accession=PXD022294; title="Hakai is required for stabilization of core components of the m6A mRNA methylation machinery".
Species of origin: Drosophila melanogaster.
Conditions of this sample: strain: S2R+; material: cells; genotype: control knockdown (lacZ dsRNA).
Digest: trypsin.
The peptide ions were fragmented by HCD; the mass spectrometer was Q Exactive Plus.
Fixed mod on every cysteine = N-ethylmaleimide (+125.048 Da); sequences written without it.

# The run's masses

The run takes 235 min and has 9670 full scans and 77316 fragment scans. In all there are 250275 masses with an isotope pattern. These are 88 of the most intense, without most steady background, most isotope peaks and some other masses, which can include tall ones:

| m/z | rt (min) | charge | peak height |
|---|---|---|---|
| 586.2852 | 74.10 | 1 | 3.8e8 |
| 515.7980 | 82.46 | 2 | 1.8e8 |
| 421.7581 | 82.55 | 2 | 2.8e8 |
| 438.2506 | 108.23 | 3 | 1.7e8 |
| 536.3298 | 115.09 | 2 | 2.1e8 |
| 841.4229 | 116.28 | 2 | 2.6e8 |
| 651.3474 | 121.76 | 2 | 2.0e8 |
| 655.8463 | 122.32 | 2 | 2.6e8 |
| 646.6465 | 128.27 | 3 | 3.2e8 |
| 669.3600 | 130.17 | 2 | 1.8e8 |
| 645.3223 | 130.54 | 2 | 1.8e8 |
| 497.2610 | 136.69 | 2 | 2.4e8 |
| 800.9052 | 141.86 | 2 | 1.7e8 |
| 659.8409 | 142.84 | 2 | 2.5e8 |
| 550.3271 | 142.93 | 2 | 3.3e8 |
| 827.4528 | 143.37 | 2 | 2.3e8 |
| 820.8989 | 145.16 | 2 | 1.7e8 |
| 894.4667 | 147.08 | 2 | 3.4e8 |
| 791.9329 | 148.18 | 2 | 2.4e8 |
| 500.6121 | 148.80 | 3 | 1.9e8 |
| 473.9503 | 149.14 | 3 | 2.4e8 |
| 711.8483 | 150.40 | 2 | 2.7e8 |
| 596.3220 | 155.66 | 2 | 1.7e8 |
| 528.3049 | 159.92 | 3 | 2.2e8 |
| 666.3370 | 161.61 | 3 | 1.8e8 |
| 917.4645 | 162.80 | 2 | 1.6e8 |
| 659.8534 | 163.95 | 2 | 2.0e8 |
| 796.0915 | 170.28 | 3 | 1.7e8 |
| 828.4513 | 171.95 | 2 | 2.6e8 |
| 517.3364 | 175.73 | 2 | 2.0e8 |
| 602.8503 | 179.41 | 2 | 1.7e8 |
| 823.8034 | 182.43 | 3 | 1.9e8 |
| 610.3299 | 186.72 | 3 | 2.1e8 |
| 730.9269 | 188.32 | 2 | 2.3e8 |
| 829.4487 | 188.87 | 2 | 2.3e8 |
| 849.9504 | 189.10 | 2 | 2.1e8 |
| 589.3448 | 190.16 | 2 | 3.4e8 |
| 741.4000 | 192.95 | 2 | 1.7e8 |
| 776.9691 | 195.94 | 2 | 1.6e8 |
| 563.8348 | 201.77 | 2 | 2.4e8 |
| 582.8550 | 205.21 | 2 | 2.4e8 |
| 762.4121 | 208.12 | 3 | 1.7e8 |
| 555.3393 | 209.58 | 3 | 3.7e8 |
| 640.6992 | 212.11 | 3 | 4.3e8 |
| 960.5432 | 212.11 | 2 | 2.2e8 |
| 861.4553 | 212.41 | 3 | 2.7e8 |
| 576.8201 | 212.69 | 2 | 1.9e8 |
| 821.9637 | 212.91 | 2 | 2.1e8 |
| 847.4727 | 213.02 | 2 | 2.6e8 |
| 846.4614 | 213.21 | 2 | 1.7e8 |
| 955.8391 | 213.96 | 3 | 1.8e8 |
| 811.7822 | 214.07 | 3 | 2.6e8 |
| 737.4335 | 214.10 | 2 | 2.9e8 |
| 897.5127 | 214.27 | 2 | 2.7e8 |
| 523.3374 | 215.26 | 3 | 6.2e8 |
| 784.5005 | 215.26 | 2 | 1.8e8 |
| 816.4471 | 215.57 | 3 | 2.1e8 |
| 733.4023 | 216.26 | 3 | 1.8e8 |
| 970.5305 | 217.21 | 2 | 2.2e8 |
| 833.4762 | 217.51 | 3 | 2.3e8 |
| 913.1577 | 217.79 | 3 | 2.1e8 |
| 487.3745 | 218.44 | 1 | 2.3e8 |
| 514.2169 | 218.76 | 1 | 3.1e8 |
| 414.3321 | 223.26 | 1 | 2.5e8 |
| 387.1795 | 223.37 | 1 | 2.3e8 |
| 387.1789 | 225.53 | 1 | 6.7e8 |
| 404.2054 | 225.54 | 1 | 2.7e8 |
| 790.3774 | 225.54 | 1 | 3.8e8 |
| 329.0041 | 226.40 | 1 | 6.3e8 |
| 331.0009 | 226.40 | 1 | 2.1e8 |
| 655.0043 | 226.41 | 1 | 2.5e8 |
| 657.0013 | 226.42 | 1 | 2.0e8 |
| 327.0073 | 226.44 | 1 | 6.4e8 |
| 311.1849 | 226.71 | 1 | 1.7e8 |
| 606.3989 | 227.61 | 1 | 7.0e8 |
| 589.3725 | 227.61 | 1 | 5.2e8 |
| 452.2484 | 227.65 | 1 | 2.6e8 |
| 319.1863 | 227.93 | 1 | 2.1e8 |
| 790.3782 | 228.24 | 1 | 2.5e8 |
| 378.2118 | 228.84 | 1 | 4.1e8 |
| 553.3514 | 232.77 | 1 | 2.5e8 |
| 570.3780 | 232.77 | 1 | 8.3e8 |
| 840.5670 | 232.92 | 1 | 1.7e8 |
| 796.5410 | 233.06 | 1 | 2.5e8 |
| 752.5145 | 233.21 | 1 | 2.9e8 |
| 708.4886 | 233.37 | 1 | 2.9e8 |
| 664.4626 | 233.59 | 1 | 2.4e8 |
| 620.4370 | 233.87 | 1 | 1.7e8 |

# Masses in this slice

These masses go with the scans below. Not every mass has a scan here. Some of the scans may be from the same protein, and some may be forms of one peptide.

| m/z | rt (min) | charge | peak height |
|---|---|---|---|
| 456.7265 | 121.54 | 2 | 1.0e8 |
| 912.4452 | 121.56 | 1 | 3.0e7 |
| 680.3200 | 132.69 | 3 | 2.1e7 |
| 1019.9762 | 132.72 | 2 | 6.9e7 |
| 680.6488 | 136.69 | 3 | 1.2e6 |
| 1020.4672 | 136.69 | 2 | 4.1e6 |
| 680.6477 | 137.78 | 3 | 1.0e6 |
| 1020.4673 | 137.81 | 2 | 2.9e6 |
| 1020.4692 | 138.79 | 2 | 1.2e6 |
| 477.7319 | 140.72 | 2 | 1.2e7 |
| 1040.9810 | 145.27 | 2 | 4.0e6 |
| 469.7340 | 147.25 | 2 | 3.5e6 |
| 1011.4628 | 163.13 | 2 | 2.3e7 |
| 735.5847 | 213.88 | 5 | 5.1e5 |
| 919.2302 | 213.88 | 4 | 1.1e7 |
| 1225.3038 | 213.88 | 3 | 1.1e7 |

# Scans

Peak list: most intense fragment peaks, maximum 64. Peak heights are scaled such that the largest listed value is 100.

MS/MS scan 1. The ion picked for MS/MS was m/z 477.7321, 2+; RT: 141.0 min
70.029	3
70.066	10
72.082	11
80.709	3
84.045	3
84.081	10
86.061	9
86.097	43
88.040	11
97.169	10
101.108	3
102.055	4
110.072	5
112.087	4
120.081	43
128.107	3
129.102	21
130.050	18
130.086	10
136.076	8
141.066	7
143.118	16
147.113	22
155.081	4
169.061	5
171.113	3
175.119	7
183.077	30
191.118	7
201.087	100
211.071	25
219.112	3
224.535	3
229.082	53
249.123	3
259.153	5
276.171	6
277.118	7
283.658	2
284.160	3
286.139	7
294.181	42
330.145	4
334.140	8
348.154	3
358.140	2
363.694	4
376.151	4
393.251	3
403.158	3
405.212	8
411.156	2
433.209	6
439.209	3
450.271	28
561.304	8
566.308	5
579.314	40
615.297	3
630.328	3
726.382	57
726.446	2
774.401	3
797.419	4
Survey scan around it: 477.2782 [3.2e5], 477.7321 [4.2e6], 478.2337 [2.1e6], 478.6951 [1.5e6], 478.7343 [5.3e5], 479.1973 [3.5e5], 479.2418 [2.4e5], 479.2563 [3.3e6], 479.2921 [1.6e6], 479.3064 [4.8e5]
Assignments: y(1) +K at 147.113, y(2) +F at 294.181, y(3) +V at 393.251, y(4) +G at 450.271, y(5) +E at 579.314, y(6) +F at 726.382, y(6)^2+ at 363.694, y(7) +A at 797.419, b(2) +(+42.01)-DA at 229.082, b(3) +F at 376.151, y(1)-H2O at 129.102, y(1)-NH3 at 130.086, y(2)-H2O at 276.171, y(5)-H2O at 561.304, b(2)-H2O at 211.071, b(3)-H2O at 358.140, a(1) at 130.050, a(2) at 201.087, a(3) at 348.154, int(AF-CO) at 191.118, int(AF) at 219.112, int(FE-CO) at 249.123, int(FE) at 277.118, int(EGV) at 286.139, int(FEG) at 334.140, int(FEGV) at 433.209, V immonium at 72.082, E-H2O immonium at 84.045, K-NH3 immonium at 84.081, D immonium at 88.040, K immonium at 101.108, E immonium at 102.055, F immonium at 120.081
Sequences that fit:
#1 (+42.01)-DAFEGVFK [0.75]

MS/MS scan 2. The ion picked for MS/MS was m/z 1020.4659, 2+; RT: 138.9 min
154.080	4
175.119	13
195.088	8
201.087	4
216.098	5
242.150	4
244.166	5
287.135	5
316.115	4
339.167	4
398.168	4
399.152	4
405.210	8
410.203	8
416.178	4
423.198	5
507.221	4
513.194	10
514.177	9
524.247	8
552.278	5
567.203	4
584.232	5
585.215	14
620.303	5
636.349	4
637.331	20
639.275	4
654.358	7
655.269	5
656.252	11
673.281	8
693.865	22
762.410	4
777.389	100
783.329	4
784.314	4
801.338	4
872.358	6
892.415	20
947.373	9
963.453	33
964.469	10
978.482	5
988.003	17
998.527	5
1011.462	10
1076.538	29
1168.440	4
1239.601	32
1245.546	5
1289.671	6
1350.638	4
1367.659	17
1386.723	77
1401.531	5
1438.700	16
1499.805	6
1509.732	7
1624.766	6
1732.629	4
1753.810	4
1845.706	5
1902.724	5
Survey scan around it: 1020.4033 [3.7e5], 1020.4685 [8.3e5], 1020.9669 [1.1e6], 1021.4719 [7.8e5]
Assignments: y(1) +R at 175.119, y(3) +TE at 405.210, y(4) +F at 552.278, y(6) +PQ at 777.389, y(7) +D at 892.415, y(8) +A at 963.453, y(9) +I at 1076.538, y(10) +Y at 1239.601, y(10)^2+ at 620.303, y(11) +Q at 1367.659, y(12) +A at 1438.700, y(13) +A at 1509.732, y(14) +N(+0.98) at 1624.766, y(15) +E at 1753.810, b(2) +QS at 216.098, b(3) +A at 287.135, b(4) +E at 416.178, b(7) +N(+0.98)AA at 673.281, b(8) +Q at 801.338, y(11)-NH3 at 1350.638, b(4)-H2O at 398.168, b(4)-NH3 at 399.152, b(5)-H2O at 513.194, b(5)-NH3 at 514.177, b(6)-H2O at 584.232, b(6)-NH3 at 585.215, b(7)-H2O at 655.269, b(7)-NH3 at 656.252, b(8)-H2O at 783.329, b(8)-NH3 at 784.314, b(9)-NH3 at 947.373, b(12)-H2O at 1245.546, parent-H2O^2+ at 1011.462, int(AE) at 201.087, int(AEN(+0.98)) at 316.115
Sequences that fit:
#1 QSAEN(+0.98)AAQYIADPQFTER [0.99]

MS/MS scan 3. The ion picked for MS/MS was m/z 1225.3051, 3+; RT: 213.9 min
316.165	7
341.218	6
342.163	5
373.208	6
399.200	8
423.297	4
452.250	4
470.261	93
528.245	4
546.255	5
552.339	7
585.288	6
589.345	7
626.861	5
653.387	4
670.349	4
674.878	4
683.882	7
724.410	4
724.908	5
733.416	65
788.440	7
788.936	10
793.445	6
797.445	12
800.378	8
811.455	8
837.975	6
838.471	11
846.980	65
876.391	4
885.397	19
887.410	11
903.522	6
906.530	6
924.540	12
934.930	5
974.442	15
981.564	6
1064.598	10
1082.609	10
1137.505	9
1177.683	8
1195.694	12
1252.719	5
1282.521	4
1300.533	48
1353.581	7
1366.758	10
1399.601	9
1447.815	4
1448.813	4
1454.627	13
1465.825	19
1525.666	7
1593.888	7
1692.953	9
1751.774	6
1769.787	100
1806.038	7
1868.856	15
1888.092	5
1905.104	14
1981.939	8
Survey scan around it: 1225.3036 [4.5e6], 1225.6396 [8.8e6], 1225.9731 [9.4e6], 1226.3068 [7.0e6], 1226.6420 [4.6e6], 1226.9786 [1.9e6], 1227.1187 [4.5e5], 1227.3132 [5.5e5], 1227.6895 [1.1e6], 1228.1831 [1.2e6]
Assignments: y(3) +PEK at 373.208, y(4) +P at 470.261, y(5) +D at 585.288, y(7) +SQ at 800.378, y(8) +S at 887.410, y(9) +S at 974.442, y(10) +Y at 1137.505, y(12) +ES at 1353.581, y(13) +T at 1454.627, y(14) +A at 1525.666, y(16) +PF at 1769.787, y(16)^2+ at 885.397, y(17) +V at 1868.856, y(17)^2+ at 934.930, y(18) +I at 1981.939, b(4) at 423.297, b(5) +E at 552.339, b(6) +T at 653.387, b(8) +GT at 811.455, b(9) +L at 924.540, b(10) +G at 981.564, b(11) +T at 1082.609, b(12) +L at 1195.694, b(13) +G at 1252.719, b(14) +N at 1366.758, b(15) +V at 1465.825, b(16) +Q at 1593.888, b(17) +V at 1692.953, b(18) +I at 1806.038, b(19) +V at 1905.104, y(4)-H2O at 452.250, y(16)-H2O at 1751.774, y(16)-H2O^2+ at 876.391, b(8)-H2O at 793.445, b(9)-H2O at 906.530, b(11)-H2O at 1064.598, b(12)-H2O at 1177.683, b(15)-H2O at 1447.815, b(15)-NH3 at 1448.813, b(19)-NH3 at 1888.092, int(PFA) at 316.165, int(QVI) at 341.218, int(GNVQ) at 399.200, int(PFATE) at 546.255
Sequences that fit:
#1 IPLVETGTLGTLGNVQVIVPFATESYSSSQDPPEK [0.95]

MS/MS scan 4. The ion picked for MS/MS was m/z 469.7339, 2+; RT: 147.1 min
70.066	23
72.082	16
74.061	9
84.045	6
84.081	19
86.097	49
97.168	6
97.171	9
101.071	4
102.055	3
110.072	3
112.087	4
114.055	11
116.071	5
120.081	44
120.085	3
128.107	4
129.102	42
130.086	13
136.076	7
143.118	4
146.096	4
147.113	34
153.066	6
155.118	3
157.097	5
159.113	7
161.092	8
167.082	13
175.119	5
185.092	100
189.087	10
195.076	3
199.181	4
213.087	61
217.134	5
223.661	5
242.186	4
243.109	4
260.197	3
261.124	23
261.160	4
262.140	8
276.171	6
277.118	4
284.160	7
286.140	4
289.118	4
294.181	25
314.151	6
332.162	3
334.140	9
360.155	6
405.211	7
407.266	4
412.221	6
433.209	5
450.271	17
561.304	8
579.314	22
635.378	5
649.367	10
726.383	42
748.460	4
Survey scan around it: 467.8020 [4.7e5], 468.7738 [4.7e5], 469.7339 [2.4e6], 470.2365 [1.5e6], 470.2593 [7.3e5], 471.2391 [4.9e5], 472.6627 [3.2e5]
Assignments: y(1) +K at 147.113, y(2) +F at 294.181, y(4) +GV at 450.271, y(5) +E at 579.314, y(6) +F at 726.383, b(2) +(+26.02)-DA at 213.087, b(3) +F at 360.155, y(1)-H2O at 129.102, y(1)-NH3 at 130.086, y(2)-H2O at 276.171, y(5)-H2O at 561.304, b(2)-H2O at 195.076, a(1) at 114.055, a(2) at 185.092, a(3) at 332.162, int(GV) at 157.097, int(FE) at 277.118, int(EGV) at 286.140, int(FEG) at 334.140, int(FEGV) at 433.209, V immonium at 72.082, E-H2O immonium at 84.045, K-NH3 immonium at 84.081, E immonium at 102.055, F immonium at 120.081
Sequences that fit:
#1 (+26.02)-DAFEGVFK [0.80]

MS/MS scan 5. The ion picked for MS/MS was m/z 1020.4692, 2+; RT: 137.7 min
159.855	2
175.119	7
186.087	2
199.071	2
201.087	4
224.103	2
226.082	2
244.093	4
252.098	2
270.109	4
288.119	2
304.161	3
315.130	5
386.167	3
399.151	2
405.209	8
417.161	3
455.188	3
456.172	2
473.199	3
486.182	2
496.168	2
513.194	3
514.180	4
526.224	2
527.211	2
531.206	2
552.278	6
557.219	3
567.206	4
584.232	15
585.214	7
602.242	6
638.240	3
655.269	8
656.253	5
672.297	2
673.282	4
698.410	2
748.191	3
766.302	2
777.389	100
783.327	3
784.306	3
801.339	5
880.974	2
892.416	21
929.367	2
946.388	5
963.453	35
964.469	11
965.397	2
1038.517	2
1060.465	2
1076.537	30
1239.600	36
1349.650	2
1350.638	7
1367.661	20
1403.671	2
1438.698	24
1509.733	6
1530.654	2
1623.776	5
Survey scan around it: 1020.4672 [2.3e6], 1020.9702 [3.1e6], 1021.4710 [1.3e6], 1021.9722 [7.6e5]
Same precursor as scan 2. A modification may sit on another residue here, which would move the fragments between the two sites. The peaks in common include scan 2's y(6), y(7), y(8), y(9), y(10), y(11), y(12) and y(13).
Assignments: y(1) +R at 175.119, y(2) +E at 304.161, y(3) +T at 405.209, y(4) +F at 552.278, y(6) +PQ at 777.389, y(7) +D at 892.416, y(8) +A at 963.453, y(9) +I at 1076.537, y(10) +Y at 1239.600, y(11) +Q at 1367.661, y(12) +A at 1438.698, y(13) +A at 1509.733, y(14) +N at 1623.776, b(3) +Q(+0.98)SA at 288.119, b(4) +E at 417.161, b(5) +N at 531.206, b(6) +A at 602.242, b(7) +A at 673.282, b(8) +Q at 801.339, y(11)-H2O at 1349.650, y(11)-NH3 at 1350.638, b(2)-H2O at 199.071, b(3)-H2O at 270.109, b(4)-H2O at 399.151, b(5)-H2O at 513.194, b(5)-NH3 at 514.180, b(6)-H2O at 584.232, b(6)-NH3 at 585.214, b(7)-H2O at 655.269, b(7)-NH3 at 656.253, b(8)-H2O at 783.327, b(8)-NH3 at 784.306, b(9)-H2O at 946.388, b(10)-NH3 at 1060.465, int(NA) at 186.087, int(AE) at 201.087, int(EN-H2O) at 226.082, int(EN) at 244.093, int(AEN) at 315.130, int(AENA) at 386.167
Sequences that fit:
#1 Q(+0.98)SAENAAQYIADPQFTER [0.85]

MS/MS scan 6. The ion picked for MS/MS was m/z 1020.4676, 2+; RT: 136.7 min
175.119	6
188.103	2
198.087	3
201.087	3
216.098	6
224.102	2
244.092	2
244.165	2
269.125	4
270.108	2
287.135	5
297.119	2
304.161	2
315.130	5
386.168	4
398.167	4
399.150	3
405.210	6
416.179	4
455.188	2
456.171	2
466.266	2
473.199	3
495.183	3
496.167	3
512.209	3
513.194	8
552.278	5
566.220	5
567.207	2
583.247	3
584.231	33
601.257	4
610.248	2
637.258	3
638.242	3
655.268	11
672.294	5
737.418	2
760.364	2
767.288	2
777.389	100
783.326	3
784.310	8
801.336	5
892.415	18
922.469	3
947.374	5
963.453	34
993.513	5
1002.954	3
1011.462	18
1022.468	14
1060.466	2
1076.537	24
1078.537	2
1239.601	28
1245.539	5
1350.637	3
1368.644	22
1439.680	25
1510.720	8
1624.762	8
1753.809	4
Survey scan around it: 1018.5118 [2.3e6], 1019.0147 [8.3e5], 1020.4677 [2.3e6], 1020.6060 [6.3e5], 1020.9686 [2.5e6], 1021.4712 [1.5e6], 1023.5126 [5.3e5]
Same precursor as scan 5. A modification may sit on another residue here, which would move the fragments between the two sites. The peaks in common include that scan's y(2), y(3), y(4), y(6), y(7), y(8), y(9) and y(10).
Assignments: y(1) +R at 175.119, y(2) +E at 304.161, y(3) +T at 405.210, y(4) +F at 552.278, y(6) +PQ at 777.389, y(7) +D at 892.415, y(8) +A at 963.453, y(9) +I at 1076.537, y(10) +Y at 1239.601, y(11) +Q(+0.98) at 1368.644, y(12) +A at 1439.680, y(13) +A at 1510.720, y(14) +N at 1624.762, y(15) +E at 1753.809, b(2) +QS at 216.098, b(3) +A at 287.135, b(4) +E at 416.179, b(6) +NA at 601.257, b(7) +A at 672.294, b(8) +Q(+0.98) at 801.336, y(6)-NH3 at 760.364, y(11)-H2O at 1350.637, b(2)-H2O at 198.087, b(3)-H2O at 269.125, b(3)-NH3 at 270.108, b(4)-H2O at 398.167, b(4)-NH3 at 399.150, b(5)-H2O at 512.209, b(5)-NH3 at 513.194, b(6)-H2O at 583.247, b(6)-NH3 at 584.231, b(7)-NH3 at 655.268, b(8)-H2O at 783.326, b(8)-NH3 at 784.310, b(9)-NH3 at 947.374, b(10)-NH3 at 1060.466, b(12)-H2O at 1245.539, a(2) at 188.103, parent-H2O^2+ at 1011.462, int(AE) at 201.087, int(EN) at 244.092, int(AEN-H2O) at 297.119, int(AEN) at 315.130, int(AENA) at 386.168
Sequences that fit:
#1 QSAENAAQ(+0.98)YIADPQFTER [0.99]

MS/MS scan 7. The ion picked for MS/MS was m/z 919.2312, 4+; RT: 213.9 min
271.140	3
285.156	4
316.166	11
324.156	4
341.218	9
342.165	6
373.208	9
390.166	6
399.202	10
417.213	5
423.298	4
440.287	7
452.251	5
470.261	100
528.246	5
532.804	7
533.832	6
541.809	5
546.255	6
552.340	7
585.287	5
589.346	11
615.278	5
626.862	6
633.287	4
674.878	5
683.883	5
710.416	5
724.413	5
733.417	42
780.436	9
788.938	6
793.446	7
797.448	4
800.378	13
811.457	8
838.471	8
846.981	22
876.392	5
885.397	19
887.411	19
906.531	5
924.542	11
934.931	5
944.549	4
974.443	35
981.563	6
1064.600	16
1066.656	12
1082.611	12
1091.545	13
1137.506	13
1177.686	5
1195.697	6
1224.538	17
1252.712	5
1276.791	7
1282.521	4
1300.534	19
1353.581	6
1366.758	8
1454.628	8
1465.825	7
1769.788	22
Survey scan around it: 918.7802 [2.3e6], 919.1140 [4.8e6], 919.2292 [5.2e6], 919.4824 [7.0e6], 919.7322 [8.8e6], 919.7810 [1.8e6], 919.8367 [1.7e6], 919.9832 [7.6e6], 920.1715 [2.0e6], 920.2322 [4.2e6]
Same neutral mass as scan 3, in a different charge state and at about the same time. Recurring here: scan 3's y(8), y(9), y(10), y(12), y(13), y(16), y(16)^2+ and y(17)^2+.
Assignments: y(3) +PEK at 373.208, y(4) +P at 470.261, y(5) +D at 585.287, y(7) +SQ at 800.378, y(8) +S at 887.411, y(9) +S at 974.443, y(10) +Y at 1137.506, y(11) +S at 1224.538, y(12) +E at 1353.581, y(13) +T at 1454.628, y(16) +PFA at 1769.788, y(16)^2+ at 885.397, y(17)^2+ +V at 934.931, b(4) at 423.298, b(5) +E at 552.340, b(7) +TG at 710.416, b(8) +T at 811.457, b(9) +L at 924.542, b(10) +G at 981.563, b(11) +T at 1082.611, b(12) +L at 1195.697, b(13) +G at 1252.712, b(14) +N at 1366.758, b(15) +V at 1465.825, y(4)-H2O at 452.251, y(16)-H2O^2+ at 876.392, b(8)-H2O at 793.446, b(9)-H2O at 906.531, b(11)-H2O at 1064.600, b(12)-H2O at 1177.686, int(GNV) at 271.140, int(LGN) at 285.156, int(PFA) at 316.166, int(PPE) at 324.156, int(QVI) at 341.218, int(PFAT) at 417.213, int(VQVI) at 440.287, int(PFATE) at 546.255, int(PFATES) at 633.287
Sequences that fit:
#1 IPLVETGTLGTLGNVQVIVPFATESYSSSQDPPEK [0.90]

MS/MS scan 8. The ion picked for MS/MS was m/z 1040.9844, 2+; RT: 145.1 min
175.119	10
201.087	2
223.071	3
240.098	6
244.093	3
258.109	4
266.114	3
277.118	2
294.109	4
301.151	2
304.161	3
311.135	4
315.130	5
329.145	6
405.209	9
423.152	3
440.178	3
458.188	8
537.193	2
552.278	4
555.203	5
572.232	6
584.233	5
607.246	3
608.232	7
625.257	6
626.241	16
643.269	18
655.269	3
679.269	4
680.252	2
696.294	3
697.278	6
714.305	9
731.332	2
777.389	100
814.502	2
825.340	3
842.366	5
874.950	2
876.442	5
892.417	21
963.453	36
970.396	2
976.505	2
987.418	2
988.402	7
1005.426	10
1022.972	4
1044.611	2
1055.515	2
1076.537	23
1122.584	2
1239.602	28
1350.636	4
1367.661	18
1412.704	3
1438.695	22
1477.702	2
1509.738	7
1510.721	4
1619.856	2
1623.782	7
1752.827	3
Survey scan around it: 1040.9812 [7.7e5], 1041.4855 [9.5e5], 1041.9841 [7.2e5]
Against scan 5, this peptide measures about 41.03 Da heavier. Recurring here: that scan's y(7), y(8), y(9), y(10), y(11), y(12), y(13) and y(14). Shifted by that mass: scan 5's b(3) to 329.145, b(4) to 458.188, b(5) to 572.232, b(6) to 643.269, b(7) to 714.305.
Assignments: y(1) +R at 175.119, y(2) +E at 304.161, y(3) +T at 405.209, y(4) +F at 552.278, y(6) +PQ at 777.389, y(7) +D at 892.417, y(8) +A at 963.453, y(9) +I at 1076.537, y(10) +Y at 1239.602, y(11) +Q at 1367.661, y(12) +A at 1438.695, y(13) +A at 1509.738, y(14) +N at 1623.782, y(15) +E at 1752.827, b(2) +(+42.01)-QS at 258.109, b(3) +A at 329.145, b(4) +E at 458.188, b(5) +N at 572.232, b(6) +A at 643.269, b(7) +A at 714.305, b(8) +Q at 842.366, b(9) +Y at 1005.426, y(11)-NH3 at 1350.636, b(2)-H2O at 240.098, b(3)-H2O at 311.135, b(4)-H2O at 440.178, b(5)-NH3 at 555.203, b(6)-H2O at 625.257, b(6)-NH3 at 626.241, b(7)-H2O at 696.294, b(7)-NH3 at 697.278, b(8)-NH3 at 825.340, b(9)-H2O at 987.418, b(9)-NH3 at 988.402, a(3) at 301.151, int(AE) at 201.087, int(EN) at 244.093, int(AEN) at 315.130
Sequences that fit:
#1 (+42.01)-QSAENAAQYIADPQFTER [0.80]

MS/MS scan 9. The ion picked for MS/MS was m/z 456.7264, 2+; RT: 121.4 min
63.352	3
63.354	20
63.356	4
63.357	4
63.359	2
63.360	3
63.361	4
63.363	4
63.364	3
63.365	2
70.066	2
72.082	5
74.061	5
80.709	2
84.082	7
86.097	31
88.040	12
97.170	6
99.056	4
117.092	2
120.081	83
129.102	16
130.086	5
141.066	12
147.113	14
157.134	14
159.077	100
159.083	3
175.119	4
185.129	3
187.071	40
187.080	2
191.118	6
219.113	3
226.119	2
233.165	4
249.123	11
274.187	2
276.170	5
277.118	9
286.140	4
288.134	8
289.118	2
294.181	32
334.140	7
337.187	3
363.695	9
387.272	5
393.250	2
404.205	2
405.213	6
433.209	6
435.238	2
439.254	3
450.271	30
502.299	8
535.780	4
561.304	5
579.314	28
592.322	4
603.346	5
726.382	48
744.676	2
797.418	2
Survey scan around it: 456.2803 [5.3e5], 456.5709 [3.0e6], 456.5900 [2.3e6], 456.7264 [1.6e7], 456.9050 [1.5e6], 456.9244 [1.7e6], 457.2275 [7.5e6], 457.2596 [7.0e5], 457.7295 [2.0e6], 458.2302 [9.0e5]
Assignments: y(1) +K at 147.113, y(2) +F at 294.181, y(3) +V at 393.250, y(4) +G at 450.271, y(5) +E at 579.314, y(6) +F at 726.382, y(6)^2+ at 363.695, y(7) +A at 797.418, b(2) +DA at 187.071, b(3) +F at 334.140, y(1)-H2O at 129.102, y(1)-NH3 at 130.086, y(2)-H2O at 276.170, y(5)-H2O at 561.304, a(1) at 88.040, a(2) at 159.077, int(AF-CO) at 191.118, int(AF) at 219.113, int(FE-CO) at 249.123, int(FE) at 277.118, int(EGV) at 286.140, int(FEGV) at 433.209, V immonium at 72.082, K-NH3 immonium at 84.082, F immonium at 120.081
Sequences that fit:
#1 DAFEGVFK [0.99]

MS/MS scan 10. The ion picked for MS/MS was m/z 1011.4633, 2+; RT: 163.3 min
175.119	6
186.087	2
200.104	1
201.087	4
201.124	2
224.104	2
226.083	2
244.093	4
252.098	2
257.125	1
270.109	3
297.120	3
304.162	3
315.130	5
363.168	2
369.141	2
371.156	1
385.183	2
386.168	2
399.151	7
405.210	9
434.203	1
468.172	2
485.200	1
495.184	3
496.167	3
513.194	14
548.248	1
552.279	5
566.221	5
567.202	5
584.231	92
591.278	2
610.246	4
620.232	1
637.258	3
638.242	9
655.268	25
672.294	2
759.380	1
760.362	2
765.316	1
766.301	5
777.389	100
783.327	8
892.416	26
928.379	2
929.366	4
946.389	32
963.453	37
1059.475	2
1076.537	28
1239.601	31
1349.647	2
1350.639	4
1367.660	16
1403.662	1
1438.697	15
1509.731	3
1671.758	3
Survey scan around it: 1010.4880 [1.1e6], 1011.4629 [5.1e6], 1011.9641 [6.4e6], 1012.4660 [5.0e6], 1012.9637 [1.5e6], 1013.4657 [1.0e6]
Compared with scan 2, the neutral mass is about 18.01 Da lighter. The peaks in common include scan 2's y(6), y(7), y(8), y(9), y(10), y(11), y(12) and y(13). Moved by the same mass: that scan's b(7) to 655.268, b(8) to 783.327.
Assignments: y(1) +R at 175.119, y(2) +E at 304.162, y(3) +T at 405.210, y(4) +F at 552.279, y(6) +PQ at 777.389, y(7) +D at 892.416, y(8) +A at 963.453, y(9) +I at 1076.537, y(10) +Y at 1239.601, y(11) +Q at 1367.660, y(12) +A at 1438.697, y(13) +A at 1509.731, b(3) +(-17.03)-QSA at 270.109, b(4) +E at 399.151, b(5) +N at 513.194, b(6) +A at 584.231, b(7) +A at 655.268, b(8) +Q at 783.327, b(9) +Y at 946.389, b(10) +I at 1059.475, y(6)-H2O at 759.380, y(6)-NH3 at 760.362, y(11)-H2O at 1349.647, y(11)-NH3 at 1350.639, b(3)-H2O at 252.098, b(5)-H2O at 495.184, b(5)-NH3 at 496.167, b(6)-H2O at 566.221, b(6)-NH3 at 567.202, b(7)-H2O at 637.258, b(7)-NH3 at 638.242, b(8)-H2O at 765.316, b(8)-NH3 at 766.301, b(9)-H2O at 928.379, b(9)-NH3 at 929.366, a(4) at 371.156, a(5) at 485.200, int(NA) at 186.087, int(AQ) at 200.104, int(AE) at 201.087, int(EN-H2O) at 226.083, int(EN) at 244.093, int(NAA) at 257.125, int(AEN-H2O) at 297.120, int(AEN) at 315.130, int(AQY) at 363.168, int(NAAQ) at 385.183, int(AENA) at 386.168, int(AAQY) at 434.203
Sequences that fit:
#1 (-17.03)-QSAENAAQYIADPQFTER [0.99]

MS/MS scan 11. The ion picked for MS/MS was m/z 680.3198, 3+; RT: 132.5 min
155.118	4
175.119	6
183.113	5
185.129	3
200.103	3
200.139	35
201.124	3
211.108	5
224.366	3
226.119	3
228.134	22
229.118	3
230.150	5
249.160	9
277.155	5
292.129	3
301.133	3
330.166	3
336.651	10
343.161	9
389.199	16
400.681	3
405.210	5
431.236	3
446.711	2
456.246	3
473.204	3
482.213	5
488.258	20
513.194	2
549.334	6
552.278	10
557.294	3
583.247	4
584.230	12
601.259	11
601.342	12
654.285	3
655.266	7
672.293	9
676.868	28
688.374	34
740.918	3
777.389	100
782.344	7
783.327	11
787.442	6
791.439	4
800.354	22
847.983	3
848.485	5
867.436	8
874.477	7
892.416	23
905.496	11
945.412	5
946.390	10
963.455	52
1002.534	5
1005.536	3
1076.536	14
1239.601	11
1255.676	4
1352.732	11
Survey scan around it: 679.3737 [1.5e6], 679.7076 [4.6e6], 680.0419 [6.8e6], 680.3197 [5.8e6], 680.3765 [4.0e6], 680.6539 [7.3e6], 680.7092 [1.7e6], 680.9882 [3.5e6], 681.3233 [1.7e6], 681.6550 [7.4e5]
Against scan 2, the neutral mass is about 0.98 Da lighter. The peaks in common include that scan's y(1), y(3), y(4), y(6), y(7), y(8), y(9) and y(10). Moved by the same mass: that scan's b(7) to 672.293, b(8) to 800.354.
Assignments: y(1) +R at 175.119, y(3) +TE at 405.210, y(4) +F at 552.278, y(6) +PQ at 777.389, y(6)^2+ at 389.199, y(7) +D at 892.416, y(7)^2+ at 446.711, y(8) +A at 963.455, y(9) +I at 1076.536, y(10) +Y at 1239.601, b(6) at 601.259, b(7) +A at 672.293, b(8) +Q at 800.354, b(5)-NH3 at 513.194, b(6)-H2O at 583.247, b(6)-NH3 at 584.230, b(7)-H2O at 654.285, b(7)-NH3 at 655.266, b(8)-H2O at 782.344, b(8)-NH3 at 783.327, b(9)-H2O at 945.412, b(9)-NH3 at 946.390, int(IA) at 185.129, int(AQ) at 200.103, int(PQ) at 226.119, int(YI-CO) at 249.160, int(YI) at 277.155, int(QY) at 292.129
Sequences that fit:
#1 QSAENAAQYIADPQFTER [0.99]
Likely also present: NLDLTKPPGVGASVSIGQQR, charge 3, m/z 679.71; its peaks: b(2) at 228.134, b(3) at 343.161, y(3) at 431.236, b(4) at 456.246, y(4) at 488.258, b(5) at 557.294, y(5) at 601.342, y(6) at 688.374, y(7) at 787.442, y(8) at 874.477, y(10) at 1002.534, y(13) at 1255.676, y(14) at 1352.732

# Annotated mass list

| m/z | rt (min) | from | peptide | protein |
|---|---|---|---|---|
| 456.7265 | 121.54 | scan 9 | DAFEGVFK | Uba1 |
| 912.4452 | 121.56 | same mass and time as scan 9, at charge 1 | DAFEGVFK | Uba1 |
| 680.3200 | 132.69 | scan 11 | QSAENAAQYIADPQFTER | Uba1 |
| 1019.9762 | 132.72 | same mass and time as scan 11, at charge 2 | QSAENAAQYIADPQFTER | Uba1 |
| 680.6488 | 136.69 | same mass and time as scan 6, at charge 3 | QSAENAAQ(+0.98)YIADPQFTER | Uba1 |
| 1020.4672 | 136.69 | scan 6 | QSAENAAQ(+0.98)YIADPQFTER | Uba1 |
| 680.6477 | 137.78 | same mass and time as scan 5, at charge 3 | Q(+0.98)SAENAAQYIADPQFTER | Uba1 |
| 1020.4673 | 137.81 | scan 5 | Q(+0.98)SAENAAQYIADPQFTER | Uba1 |
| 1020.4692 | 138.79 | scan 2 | QSAEN(+0.98)AAQYIADPQFTER | Uba1 |
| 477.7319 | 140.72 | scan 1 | (+42.01)-DAFEGVFK (uncertain) | Uba1, if the peptide is right |
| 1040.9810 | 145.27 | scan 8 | (+42.01)-QSAENAAQYIADPQFTER (uncertain) | Uba1, if the peptide is right |
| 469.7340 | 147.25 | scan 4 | (+26.02)-DAFEGVFK (uncertain) | Uba1, if the peptide is right |
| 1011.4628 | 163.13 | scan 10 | (-17.03)-QSAENAAQYIADPQFTER | Uba1 |
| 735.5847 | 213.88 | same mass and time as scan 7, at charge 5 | IPLVETGTLGTLGNVQVIVPFATESYSSSQDPPEK | Uba1 |
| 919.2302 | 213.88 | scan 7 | IPLVETGTLGTLGNVQVIVPFATESYSSSQDPPEK | Uba1 |
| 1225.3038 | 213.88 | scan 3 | IPLVETGTLGTLGNVQVIVPFATESYSSSQDPPEK | Uba1 |

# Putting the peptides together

- Scans 2, 3, 5, 6, 7, 9, 10 and 11: 3 peptides of E1 ubiquitin-activating enzyme (Uba1, Q8T0L3). These scans cover residues 728-762 and 785-810 of its 1191 residues. Scans 1, 4 and 8 may belong here too.